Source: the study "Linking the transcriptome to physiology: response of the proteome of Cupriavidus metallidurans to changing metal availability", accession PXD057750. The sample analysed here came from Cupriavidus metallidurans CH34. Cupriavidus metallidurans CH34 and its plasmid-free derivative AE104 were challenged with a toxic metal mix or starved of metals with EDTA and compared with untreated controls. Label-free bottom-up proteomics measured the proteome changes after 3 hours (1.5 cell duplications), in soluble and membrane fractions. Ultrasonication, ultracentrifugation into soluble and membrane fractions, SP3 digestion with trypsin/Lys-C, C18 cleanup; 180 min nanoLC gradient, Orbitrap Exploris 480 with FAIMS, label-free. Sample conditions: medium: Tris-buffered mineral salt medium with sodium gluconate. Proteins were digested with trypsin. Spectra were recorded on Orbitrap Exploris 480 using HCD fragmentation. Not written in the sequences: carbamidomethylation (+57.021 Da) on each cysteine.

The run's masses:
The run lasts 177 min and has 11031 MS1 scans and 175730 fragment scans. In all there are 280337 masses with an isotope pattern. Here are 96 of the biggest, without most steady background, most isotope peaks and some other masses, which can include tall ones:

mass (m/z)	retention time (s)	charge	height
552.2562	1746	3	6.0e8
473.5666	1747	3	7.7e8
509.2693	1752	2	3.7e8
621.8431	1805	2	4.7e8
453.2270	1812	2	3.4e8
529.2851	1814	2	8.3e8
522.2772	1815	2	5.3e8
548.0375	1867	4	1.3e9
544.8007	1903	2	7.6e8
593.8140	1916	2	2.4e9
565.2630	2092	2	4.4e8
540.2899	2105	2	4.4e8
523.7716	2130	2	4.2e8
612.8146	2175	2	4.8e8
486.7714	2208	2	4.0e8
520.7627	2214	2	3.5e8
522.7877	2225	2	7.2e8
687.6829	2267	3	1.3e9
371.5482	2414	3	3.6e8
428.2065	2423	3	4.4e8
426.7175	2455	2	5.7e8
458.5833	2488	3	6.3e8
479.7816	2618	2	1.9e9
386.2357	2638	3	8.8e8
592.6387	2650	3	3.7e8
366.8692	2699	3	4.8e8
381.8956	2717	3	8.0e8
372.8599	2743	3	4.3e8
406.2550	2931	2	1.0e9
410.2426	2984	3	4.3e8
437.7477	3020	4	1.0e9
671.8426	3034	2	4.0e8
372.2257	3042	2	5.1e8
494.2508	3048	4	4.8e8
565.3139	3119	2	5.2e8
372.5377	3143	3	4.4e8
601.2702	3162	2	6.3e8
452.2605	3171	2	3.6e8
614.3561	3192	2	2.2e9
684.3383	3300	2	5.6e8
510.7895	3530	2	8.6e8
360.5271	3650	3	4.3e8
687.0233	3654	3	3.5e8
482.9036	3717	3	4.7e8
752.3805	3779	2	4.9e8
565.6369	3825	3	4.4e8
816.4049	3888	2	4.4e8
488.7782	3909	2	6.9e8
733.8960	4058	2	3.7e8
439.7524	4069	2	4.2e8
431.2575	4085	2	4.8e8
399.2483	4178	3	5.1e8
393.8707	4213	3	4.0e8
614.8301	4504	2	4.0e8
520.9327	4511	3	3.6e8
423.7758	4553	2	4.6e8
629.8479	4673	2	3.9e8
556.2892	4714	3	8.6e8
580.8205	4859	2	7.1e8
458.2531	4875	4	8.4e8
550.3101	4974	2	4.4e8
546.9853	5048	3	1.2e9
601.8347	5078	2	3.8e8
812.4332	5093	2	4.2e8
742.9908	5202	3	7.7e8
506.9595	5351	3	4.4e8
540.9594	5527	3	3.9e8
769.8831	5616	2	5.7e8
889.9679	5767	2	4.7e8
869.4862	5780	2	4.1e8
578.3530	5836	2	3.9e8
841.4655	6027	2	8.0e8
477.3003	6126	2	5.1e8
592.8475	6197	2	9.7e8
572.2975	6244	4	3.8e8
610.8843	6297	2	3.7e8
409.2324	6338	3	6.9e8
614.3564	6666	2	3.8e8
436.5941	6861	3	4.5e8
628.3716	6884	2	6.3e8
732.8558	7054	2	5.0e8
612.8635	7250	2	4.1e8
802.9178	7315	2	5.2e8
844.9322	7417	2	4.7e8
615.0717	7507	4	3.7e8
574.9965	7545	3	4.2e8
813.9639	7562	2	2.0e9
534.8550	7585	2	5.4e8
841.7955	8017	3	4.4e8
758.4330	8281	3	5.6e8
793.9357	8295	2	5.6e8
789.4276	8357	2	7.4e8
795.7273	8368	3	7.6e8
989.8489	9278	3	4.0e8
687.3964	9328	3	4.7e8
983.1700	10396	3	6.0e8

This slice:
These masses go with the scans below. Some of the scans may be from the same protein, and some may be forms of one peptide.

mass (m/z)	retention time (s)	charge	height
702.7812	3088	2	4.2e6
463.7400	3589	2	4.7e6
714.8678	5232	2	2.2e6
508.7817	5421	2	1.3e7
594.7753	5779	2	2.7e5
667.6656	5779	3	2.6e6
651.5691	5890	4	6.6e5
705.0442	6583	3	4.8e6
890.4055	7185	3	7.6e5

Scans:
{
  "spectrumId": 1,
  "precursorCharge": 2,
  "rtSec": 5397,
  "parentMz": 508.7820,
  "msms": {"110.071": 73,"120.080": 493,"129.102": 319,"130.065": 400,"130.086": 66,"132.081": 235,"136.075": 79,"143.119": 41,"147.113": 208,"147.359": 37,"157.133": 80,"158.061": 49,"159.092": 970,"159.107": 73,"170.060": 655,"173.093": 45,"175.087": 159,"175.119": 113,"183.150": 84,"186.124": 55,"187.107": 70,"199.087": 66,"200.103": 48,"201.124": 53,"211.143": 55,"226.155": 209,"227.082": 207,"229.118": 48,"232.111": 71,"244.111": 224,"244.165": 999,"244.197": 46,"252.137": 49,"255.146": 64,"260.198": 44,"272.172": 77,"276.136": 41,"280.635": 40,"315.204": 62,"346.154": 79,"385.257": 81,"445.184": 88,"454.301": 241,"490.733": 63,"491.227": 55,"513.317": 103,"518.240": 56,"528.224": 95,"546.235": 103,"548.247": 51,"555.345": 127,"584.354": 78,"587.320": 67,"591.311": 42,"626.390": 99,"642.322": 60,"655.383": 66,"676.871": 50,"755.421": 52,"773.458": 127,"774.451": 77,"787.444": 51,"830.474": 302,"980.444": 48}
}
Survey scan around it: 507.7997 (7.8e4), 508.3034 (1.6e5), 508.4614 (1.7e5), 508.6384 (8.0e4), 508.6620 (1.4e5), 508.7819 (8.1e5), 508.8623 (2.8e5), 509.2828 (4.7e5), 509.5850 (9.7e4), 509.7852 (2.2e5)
Top candidate: WGFATPLPK (prob. 0.99)
Annotation: 120.08 (imm(F)); 129.10 (y(1)-18); 130.09 (y(1)-17); 147.11 (y(1)); 159.09 (imm(W)); 173.09 (internal AT); 183.15 (internal PL-28); 211.14 (internal PL); 226.16 (y(2)-18); 244.11 (b(2)); 244.17 (y(2)); 276.14 (internal GFA); 454.30 (y(4)); 555.35 (y(5)); 626.39 (y(6)); 773.46 (y(7)); 830.47 (y(8))

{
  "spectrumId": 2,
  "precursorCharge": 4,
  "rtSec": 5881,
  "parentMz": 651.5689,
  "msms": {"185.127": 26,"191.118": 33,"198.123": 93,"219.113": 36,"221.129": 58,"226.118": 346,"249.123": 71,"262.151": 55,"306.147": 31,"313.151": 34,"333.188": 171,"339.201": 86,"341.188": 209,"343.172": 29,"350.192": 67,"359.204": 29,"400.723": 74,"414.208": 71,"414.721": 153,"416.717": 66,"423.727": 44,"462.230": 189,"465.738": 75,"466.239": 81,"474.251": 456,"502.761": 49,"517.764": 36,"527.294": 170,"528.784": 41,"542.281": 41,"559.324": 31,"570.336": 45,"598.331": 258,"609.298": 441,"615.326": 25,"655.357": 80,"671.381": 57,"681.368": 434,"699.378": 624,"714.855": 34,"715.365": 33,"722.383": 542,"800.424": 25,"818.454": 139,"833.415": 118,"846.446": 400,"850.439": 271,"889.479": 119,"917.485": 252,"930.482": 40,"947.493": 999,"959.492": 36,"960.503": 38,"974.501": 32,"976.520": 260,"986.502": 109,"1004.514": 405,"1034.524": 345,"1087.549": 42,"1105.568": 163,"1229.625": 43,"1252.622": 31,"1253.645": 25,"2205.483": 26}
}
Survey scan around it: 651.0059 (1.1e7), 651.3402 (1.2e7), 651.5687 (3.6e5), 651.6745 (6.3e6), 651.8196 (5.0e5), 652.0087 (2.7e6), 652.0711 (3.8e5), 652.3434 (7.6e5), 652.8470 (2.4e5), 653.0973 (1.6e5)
Top candidate: unknown
A peptide near this m/z would explain some peaks: RGEALATFASPQLFEASR [z=3] - 262.15 (y(2)); 333.19 (y(3)); 343.17 (b(3)); 414.21 (b(4)); 462.23 (y(4)); 527.29 (b(5)); 598.33 (b(6)); 609.30 (y(5)); 699.38 (b(7)); 722.38 (y(6)); 846.45 (b(8)); 850.44 (y(7)); 917.49 (b(9)); 947.49 (y(8)); 1004.51 (b(10)); 1034.52 (y(9)); 1105.57 (y(10)); 1229.63 (b(12))

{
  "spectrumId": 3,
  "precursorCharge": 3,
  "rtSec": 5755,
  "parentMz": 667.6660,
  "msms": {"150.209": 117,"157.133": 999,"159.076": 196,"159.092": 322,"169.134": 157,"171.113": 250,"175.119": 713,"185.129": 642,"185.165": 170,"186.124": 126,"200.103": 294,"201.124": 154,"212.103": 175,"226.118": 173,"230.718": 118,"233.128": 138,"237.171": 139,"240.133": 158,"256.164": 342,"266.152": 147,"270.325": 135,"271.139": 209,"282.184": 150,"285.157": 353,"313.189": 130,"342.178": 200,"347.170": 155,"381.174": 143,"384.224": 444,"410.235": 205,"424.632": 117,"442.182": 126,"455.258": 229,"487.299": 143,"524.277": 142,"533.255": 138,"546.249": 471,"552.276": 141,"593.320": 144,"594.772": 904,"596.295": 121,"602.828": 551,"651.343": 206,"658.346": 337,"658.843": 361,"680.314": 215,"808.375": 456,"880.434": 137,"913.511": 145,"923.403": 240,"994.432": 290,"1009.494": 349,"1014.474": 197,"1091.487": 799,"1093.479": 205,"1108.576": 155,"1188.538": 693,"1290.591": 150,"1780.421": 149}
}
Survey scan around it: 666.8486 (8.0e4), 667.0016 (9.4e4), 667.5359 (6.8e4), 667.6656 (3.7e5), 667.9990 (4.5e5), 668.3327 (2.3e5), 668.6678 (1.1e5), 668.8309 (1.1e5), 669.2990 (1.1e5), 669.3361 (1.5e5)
Top candidate: ALAAGAASVTPPADQFWGDR (prob. 0.99)
Annotation: 157.13 (a(2)); 159.08 (internal AS); 159.09 (imm(W)); 175.12 (y(1)); 185.13 (b(2)); 200.10 (internal AAG); 201.12 (internal VT); 256.16 (b(3)); 271.14 (internal AAGA); 313.19 (internal LAAG); 347.17 (y(3)); 381.17 (internal PPAD); 384.22 (b(5)); 455.26 (b(6)); 533.26 (y(4)); 546.25 (y(9)^2); 594.77 (y(10)^2); 680.31 (y(5)); 808.38 (y(6)); 923.40 (y(7)); 994.43 (y(8)); 1091.49 (y(9)); 1188.54 (y(10))

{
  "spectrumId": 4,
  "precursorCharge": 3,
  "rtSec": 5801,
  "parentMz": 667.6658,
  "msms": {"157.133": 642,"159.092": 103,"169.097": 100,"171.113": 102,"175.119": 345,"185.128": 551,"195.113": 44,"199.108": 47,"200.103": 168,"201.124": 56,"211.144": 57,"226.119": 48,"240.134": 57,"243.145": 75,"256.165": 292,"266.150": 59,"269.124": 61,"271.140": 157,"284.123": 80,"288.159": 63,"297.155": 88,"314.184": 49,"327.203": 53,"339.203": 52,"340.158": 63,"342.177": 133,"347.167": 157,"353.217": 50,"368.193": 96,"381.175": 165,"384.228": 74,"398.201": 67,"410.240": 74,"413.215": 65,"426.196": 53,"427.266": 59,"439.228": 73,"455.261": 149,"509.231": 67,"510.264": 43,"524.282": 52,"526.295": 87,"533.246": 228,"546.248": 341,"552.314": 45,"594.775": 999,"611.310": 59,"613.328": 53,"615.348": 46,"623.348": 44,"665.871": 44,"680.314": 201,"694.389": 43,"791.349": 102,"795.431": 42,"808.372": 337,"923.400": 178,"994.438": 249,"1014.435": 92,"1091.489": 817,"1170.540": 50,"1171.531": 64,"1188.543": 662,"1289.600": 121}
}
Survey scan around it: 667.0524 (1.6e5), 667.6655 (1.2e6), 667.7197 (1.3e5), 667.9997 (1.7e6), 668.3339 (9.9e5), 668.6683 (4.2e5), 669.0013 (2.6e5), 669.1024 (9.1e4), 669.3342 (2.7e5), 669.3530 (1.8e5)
Same precursor as scan 3. The peaks in common include scan 3's y(5), y(6), y(7), y(8), y(9), y(9)^2, y(10) and y(10)^2.
Top candidate: ALAAGAASVTPPADQFWGDR (prob. 0.99)
Annotation: 157.13 (a(2)); 159.09 (imm(W)); 169.10 (internal PA); 171.11 (internal TP-28); 175.12 (y(1)); 185.13 (b(2)); 195.11 (internal PP); 199.11 (internal TP); 200.10 (internal AAG); 201.12 (internal VT); 256.17 (b(3)); 266.15 (internal PPA); 271.14 (internal AAGA); 284.12 (internal PAD); 327.20 (b(4)); 347.17 (y(3)); 381.18 (internal PPAD); 384.23 (b(5)); 427.27 (a(6)); 455.26 (b(6)); 526.30 (b(7)); 533.25 (y(4)); 546.25 (y(9)^2); 594.78 (y(10)^2); 613.33 (b(8)); 680.31 (y(5)); 694.39 (b(9)-18); 791.35 (y(6)-17); 795.43 (b(10)-18); 808.37 (y(6)); 923.40 (y(7)); 994.44 (y(8)); 1091.49 (y(9)); 1170.54 (y(10)-18); 1188.54 (y(10)); 1289.60 (y(11))

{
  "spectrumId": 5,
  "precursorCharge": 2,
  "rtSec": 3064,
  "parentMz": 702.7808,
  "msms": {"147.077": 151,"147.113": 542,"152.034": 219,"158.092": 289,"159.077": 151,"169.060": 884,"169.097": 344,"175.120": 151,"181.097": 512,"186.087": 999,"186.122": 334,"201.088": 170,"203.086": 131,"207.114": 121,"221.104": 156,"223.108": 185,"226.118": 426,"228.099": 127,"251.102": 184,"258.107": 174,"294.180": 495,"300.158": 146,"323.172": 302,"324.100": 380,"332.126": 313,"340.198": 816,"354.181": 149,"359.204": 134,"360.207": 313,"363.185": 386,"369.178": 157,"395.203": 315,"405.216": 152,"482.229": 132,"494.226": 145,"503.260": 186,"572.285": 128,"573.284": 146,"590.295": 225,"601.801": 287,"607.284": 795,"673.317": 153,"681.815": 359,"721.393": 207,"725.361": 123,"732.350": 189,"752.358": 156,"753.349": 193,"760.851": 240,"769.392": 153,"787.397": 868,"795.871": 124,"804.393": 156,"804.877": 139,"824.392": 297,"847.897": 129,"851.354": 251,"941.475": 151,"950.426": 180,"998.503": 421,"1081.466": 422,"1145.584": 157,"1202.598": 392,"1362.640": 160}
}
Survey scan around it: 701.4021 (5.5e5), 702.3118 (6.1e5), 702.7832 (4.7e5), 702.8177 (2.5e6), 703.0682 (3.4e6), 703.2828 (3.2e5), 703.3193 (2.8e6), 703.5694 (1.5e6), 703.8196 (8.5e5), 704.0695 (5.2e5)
Top candidate: YCMVEDPDGYR (prob. 0.99)
Annotation: 158.09 (y(1)-17); 175.12 (y(1)); 324.10 (b(2)); 395.20 (y(3)); 607.28 (y(5)); 851.35 (y(7)); 950.43 (y(8)); 1081.47 (y(9))

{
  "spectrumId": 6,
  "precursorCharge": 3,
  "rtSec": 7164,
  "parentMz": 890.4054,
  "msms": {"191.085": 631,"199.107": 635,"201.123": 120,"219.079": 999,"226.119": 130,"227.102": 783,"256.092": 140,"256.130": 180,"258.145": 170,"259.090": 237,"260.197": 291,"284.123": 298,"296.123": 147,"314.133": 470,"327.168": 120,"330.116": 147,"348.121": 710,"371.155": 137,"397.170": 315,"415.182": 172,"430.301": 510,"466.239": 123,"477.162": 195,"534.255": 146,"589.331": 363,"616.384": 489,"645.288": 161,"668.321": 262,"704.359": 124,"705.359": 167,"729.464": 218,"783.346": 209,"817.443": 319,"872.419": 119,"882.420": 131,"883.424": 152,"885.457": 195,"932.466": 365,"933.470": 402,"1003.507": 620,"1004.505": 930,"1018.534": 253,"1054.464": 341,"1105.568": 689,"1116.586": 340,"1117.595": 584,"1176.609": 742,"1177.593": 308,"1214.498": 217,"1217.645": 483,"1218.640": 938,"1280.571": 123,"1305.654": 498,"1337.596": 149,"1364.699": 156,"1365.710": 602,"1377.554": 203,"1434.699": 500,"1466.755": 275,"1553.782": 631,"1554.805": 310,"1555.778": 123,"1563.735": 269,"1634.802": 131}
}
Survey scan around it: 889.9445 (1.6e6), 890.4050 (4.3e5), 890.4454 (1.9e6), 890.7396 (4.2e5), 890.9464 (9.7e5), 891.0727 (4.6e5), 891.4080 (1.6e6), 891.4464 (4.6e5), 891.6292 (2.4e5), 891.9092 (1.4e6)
Top candidate: SLGVEAPQTFYVYCGDVDAMYQR (prob. 0.90)
Annotation: 201.12 (b(2)); 258.15 (b(3)); 466.24 (y(3)); 668.32 (y(5)); 783.35 (y(6)); 882.42 (y(7)); 1054.46 (y(9)); 1214.50 (y(10)); 1377.55 (y(11))
Probably mixed in: PESTFTLADIDATLER [z=2] - 227.10 (b(2)); 314.13 (b(3)); 415.18 (b(4)); 589.33 (y(5)); 704.36 (y(6)); 817.44 (y(7)); 932.47 (y(8)); 1003.51 (y(9)); 1116.59 (y(10)); 1217.65 (y(11)); 1364.70 (y(12))

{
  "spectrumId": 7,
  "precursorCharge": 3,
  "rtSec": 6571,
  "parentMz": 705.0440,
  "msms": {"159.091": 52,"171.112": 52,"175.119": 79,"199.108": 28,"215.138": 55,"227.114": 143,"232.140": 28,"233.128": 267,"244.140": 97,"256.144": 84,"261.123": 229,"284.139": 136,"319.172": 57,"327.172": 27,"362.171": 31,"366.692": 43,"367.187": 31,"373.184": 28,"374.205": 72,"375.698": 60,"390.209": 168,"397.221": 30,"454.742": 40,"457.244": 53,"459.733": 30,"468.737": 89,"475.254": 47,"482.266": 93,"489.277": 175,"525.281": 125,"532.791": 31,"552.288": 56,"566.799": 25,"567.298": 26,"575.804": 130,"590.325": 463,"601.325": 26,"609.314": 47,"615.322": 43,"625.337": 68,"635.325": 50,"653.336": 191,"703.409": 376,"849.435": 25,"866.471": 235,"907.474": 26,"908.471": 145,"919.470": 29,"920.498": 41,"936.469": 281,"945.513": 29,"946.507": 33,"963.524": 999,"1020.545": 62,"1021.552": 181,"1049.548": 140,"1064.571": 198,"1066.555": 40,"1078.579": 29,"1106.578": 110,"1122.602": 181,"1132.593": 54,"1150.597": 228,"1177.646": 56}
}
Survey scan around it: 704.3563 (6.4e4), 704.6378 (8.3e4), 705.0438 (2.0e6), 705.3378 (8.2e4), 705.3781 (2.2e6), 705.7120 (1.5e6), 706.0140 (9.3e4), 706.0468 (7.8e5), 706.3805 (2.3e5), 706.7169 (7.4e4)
Top candidate: SRPPNTPWLTPYLTVASGR (prob. 0.99)
Annotation: 159.09 (imm(W)); 171.11 (internal VA); 175.12 (y(1)); 199.11 (internal TP); 215.14 (internal LT); 227.11 (b(2)-17); 232.14 (y(2)); 233.13 (internal PY-28); 244.14 (b(2)); 256.14 (internal PW-28); 261.12 (internal PY); 284.14 (internal PW); 319.17 (y(3)); 327.17 (b(6)^2); 362.17 (internal TPY); 366.69 (b(7)-18^2); 367.19 (b(7)-17^2); 373.18 (y(4)-17); 374.21 (internal PYL); 375.70 (b(7)^2); 390.21 (y(4)); 397.22 (internal PWL); 459.73 (b(8)-18^2); 468.74 (b(8)^2); 475.25 (internal LTPY); 482.27 (y(9)^2); 489.28 (y(5)); 525.28 (b(9)^2); 532.79 (y(10)^2); 552.29 (b(5)); 566.80 (b(10)-18^2); 567.30 (b(10)-18^2+i); 575.80 (b(10)^2); 590.33 (y(6)); 615.32 (b(11)-18^2); 625.34 (a(6)); 635.33 (b(6)-18); 653.34 (b(6)); 703.41 (y(7)); 866.47 (y(8)); 908.47 (a(8)); 936.47 (b(8)); 945.51 (y(9)-18); 946.51 (y(9)-18+i); 963.52 (y(9)); 1021.55 (a(9)); 1049.55 (b(9)); 1064.57 (y(10)); 1122.60 (a(10)); 1132.59 (b(10)-18); 1150.60 (b(10)); 1177.65 (y(11))

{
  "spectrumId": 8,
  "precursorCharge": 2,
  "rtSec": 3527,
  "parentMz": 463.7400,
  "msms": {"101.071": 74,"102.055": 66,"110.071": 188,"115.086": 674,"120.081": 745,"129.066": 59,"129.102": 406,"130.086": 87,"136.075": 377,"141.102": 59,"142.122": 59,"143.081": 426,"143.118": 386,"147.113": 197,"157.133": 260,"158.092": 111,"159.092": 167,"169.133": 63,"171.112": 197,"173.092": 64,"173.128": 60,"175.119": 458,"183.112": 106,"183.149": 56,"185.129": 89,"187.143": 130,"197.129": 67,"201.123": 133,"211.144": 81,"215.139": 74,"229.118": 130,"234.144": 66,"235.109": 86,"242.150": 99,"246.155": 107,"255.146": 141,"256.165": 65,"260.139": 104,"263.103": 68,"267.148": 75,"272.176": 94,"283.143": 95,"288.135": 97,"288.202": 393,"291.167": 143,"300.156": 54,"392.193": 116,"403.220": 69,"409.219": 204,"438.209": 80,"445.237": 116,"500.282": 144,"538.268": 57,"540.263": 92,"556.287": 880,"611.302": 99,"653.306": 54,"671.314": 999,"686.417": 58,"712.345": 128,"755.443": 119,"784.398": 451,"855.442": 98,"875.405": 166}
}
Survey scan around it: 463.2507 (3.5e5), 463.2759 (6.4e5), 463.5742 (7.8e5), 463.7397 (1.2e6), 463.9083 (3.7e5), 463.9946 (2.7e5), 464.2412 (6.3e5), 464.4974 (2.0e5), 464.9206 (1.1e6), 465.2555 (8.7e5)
Top candidate: AALDFYAR (prob. 0.99)
Annotation: 115.09 (a(2)); 120.08 (imm(F)); 136.08 (imm(Y)); 143.08 (b(2)); 157.13 (internal AL-28); 158.09 (y(1)-17); 175.12 (y(1)); 185.13 (internal AL); 201.12 (internal LD-28); 229.12 (internal LD); 235.11 (internal YA); 246.16 (y(2)); 256.17 (b(3)); 263.10 (internal DF); 300.16 (internal ALD); 392.19 (y(3)-17); 409.22 (y(3)); 556.29 (y(4)); 653.31 (y(5)-18); 671.31 (y(5)); 784.40 (y(6)); 855.44 (y(7))
Probably mixed in: ITWLYTAHNNR [z=3] - 215.14 (b(2)); 540.26 (y(4)); 611.30 (y(5)); 712.35 (y(6)); 875.41 (y(7))

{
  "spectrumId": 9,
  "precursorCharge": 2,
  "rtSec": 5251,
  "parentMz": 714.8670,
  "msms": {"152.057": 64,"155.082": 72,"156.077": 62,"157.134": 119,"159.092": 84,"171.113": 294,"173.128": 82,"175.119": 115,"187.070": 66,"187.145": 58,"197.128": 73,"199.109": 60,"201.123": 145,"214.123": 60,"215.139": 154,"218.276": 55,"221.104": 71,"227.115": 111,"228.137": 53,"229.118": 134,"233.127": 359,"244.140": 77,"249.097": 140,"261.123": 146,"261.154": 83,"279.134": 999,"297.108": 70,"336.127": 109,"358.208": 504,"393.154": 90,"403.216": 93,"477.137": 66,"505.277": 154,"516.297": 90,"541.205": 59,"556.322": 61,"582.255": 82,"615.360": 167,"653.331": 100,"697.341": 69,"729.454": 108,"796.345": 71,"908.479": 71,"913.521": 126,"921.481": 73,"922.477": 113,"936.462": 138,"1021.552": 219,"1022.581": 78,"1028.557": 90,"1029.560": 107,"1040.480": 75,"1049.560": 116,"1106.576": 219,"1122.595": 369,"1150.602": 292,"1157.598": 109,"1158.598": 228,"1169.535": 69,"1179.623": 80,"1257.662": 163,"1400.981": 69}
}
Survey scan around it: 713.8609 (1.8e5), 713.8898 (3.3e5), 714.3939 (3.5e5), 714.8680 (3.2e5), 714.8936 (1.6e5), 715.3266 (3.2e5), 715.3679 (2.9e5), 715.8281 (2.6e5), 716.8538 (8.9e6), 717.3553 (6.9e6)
Relative to scan 7, the neutral mass is about 684.39 Da lighter. Recurring here: that scan's b(2), b(6), b(8), b(9) and b(10). Shifted by that mass: scan 7's y(9) to 279.13 (y(2) here).
Top candidate: SRPPNTPWLTPY (prob. 0.75)
Annotation: 159.09 (imm(W)); 227.12 (b(2)-17); 244.14 (b(2)); 261.12 (y(2)-18); 279.13 (y(2)); 653.33 (b(6)); 936.46 (b(8)); 1021.55 (a(9)); 1049.56 (b(9)); 1150.60 (b(10))

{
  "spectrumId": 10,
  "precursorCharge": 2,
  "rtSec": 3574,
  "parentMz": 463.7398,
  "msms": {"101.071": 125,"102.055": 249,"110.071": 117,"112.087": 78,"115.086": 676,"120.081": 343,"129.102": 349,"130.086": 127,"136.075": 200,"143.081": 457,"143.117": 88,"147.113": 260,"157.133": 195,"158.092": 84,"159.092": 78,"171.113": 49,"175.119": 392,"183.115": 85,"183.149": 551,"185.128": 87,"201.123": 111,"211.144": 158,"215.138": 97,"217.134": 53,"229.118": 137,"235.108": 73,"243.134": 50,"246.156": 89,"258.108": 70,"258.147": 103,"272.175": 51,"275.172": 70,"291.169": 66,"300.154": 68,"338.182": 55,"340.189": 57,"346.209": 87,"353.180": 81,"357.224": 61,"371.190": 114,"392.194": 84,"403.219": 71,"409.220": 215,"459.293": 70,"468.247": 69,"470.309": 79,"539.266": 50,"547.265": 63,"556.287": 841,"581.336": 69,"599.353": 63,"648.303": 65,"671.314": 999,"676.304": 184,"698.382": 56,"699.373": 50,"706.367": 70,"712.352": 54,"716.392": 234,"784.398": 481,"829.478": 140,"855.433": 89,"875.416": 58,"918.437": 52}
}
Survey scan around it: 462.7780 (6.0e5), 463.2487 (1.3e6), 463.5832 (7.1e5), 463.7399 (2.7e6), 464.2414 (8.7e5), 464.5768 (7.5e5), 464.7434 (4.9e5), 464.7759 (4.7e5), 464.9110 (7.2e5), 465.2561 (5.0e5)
The same precursor as scan 8. Shared peaks include scan 8's b(2), y(1), y(2), y(3), y(4), y(5), y(6) and y(7).
Top candidate: AALDFYAR (prob. 0.99)
Annotation: 112.09 (imm(R-17)); 115.09 (a(2)); 120.08 (imm(F)); 136.08 (imm(Y)); 143.08 (b(2)); 157.13 (internal AL-28); 158.09 (y(1)-17); 175.12 (y(1)); 185.13 (internal AL); 201.12 (internal LD-28); 229.12 (internal LD); 235.11 (internal YA); 246.16 (y(2)); 300.15 (internal ALD); 353.18 (b(4)-18); 371.19 (b(4)); 392.19 (y(3)-17); 409.22 (y(3)); 539.27 (y(4)-17); 556.29 (y(4)); 671.31 (y(5)); 784.40 (y(6)); 855.43 (y(7))

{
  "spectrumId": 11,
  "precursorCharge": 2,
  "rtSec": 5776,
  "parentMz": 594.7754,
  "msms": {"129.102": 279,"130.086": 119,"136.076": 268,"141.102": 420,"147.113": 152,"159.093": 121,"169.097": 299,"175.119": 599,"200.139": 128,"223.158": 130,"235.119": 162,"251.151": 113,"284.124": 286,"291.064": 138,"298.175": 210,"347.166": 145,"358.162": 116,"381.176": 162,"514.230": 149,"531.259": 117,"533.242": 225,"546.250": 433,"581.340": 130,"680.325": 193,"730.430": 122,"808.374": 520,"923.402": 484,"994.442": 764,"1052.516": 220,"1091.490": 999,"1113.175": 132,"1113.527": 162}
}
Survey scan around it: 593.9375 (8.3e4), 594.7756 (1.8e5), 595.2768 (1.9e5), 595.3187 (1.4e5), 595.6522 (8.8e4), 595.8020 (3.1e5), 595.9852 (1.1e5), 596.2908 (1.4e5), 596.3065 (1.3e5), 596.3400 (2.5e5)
Against scan 4, the neutral mass is about 812.44 Da lighter. The two peak together, so the shorter may have broken off the longer in the ion source. Shared peaks include that scan's y(3), y(4), y(5), y(6), y(7), y(8), y(9) and y(9)^2.
Top candidate: PPADQFWGDR (prob. 0.99)
Annotation: 141.10 (internal PA-28); 159.09 (imm(W)); 169.10 (internal PA); 175.12 (y(1)); 284.12 (internal PAD); 347.17 (y(3)); 381.18 (b(4)); 533.24 (y(4)); 546.25 (y(9)^2); 680.33 (y(5)); 808.37 (y(6)); 923.40 (y(7)); 994.44 (y(8)); 1091.49 (y(9))

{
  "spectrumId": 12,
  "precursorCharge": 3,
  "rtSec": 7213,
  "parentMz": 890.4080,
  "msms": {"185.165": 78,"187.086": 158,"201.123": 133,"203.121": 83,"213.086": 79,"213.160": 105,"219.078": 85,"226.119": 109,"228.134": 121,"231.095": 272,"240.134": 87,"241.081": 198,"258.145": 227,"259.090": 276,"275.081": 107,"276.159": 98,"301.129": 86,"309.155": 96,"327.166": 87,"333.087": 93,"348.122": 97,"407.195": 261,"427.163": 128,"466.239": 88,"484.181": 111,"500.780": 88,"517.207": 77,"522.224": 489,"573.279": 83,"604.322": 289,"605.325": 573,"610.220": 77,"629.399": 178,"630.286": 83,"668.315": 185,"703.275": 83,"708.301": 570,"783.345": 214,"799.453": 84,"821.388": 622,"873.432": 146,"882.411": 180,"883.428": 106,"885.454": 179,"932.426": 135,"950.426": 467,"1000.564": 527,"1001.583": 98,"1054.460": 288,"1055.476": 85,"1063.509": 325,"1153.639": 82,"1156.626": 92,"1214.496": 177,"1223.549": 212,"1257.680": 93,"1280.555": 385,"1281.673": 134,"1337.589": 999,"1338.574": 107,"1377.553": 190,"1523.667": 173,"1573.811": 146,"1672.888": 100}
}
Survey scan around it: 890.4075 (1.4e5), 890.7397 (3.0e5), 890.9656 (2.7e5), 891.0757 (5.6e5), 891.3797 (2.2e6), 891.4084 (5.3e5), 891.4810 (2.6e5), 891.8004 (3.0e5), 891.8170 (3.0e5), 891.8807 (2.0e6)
Same precursor as scan 6. The peaks in common include that scan's b(3), y(3), y(5), y(6), y(7), y(9), y(10) and y(11).
Top candidate: SLGVEAPQTFYVYCGDVDAMYQR (prob. 0.90)
Annotation: 201.12 (b(2)); 240.13 (b(3)-18); 258.15 (b(3)); 466.24 (y(3)); 668.32 (y(5)); 783.35 (y(6)); 882.41 (y(7)); 1054.46 (y(9)); 1214.50 (y(10)); 1377.55 (y(11))
Probably mixed in: EEWGGCLELWDMEK [z=2] - 259.09 (b(2)); 407.20 (y(3)); 522.22 (y(4)); 708.30 (y(5)); 821.39 (y(6)); 950.43 (y(7)); 1063.51 (y(8)); 1223.55 (y(9)); 1280.56 (y(10)); 1337.59 (y(11)); 1523.67 (y(12))

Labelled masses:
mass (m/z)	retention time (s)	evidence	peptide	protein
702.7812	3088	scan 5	YCMVEDPDGYR	VOC domain-containing protein (Q1LJ21)
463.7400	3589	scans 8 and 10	AALDFYAR	VOC domain-containing protein (Q1LJ21)
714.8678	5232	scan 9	SRPPNTPWLTPY (uncertain)	VOC domain-containing protein (Q1LJ21), if the peptide is right
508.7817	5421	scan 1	WGFATPLPK	VOC domain-containing protein (Q1LJ21)
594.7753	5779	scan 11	PPADQFWGDR	VOC domain-containing protein (Q1LJ21)
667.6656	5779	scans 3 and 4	ALAAGAASVTPPADQFWGDR	VOC domain-containing protein (Q1LJ21)
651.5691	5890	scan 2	unknown	-
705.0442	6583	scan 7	SRPPNTPWLTPYLTVASGR	VOC domain-containing protein (Q1LJ21)
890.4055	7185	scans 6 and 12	SLGVEAPQTFYVYCGDVDAMYQR	VOC domain-containing protein (Q1LJ21)

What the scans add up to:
- Scans 1, 3, 4, 5, 6, 7, 8, 10, 11 and 12: 7 peptides of VOC domain-containing protein (Rmet_2982, Q1LJ21). These scans cover residues 2-28 and 74-136 of its 144 residues. Scan 9 may belong here too.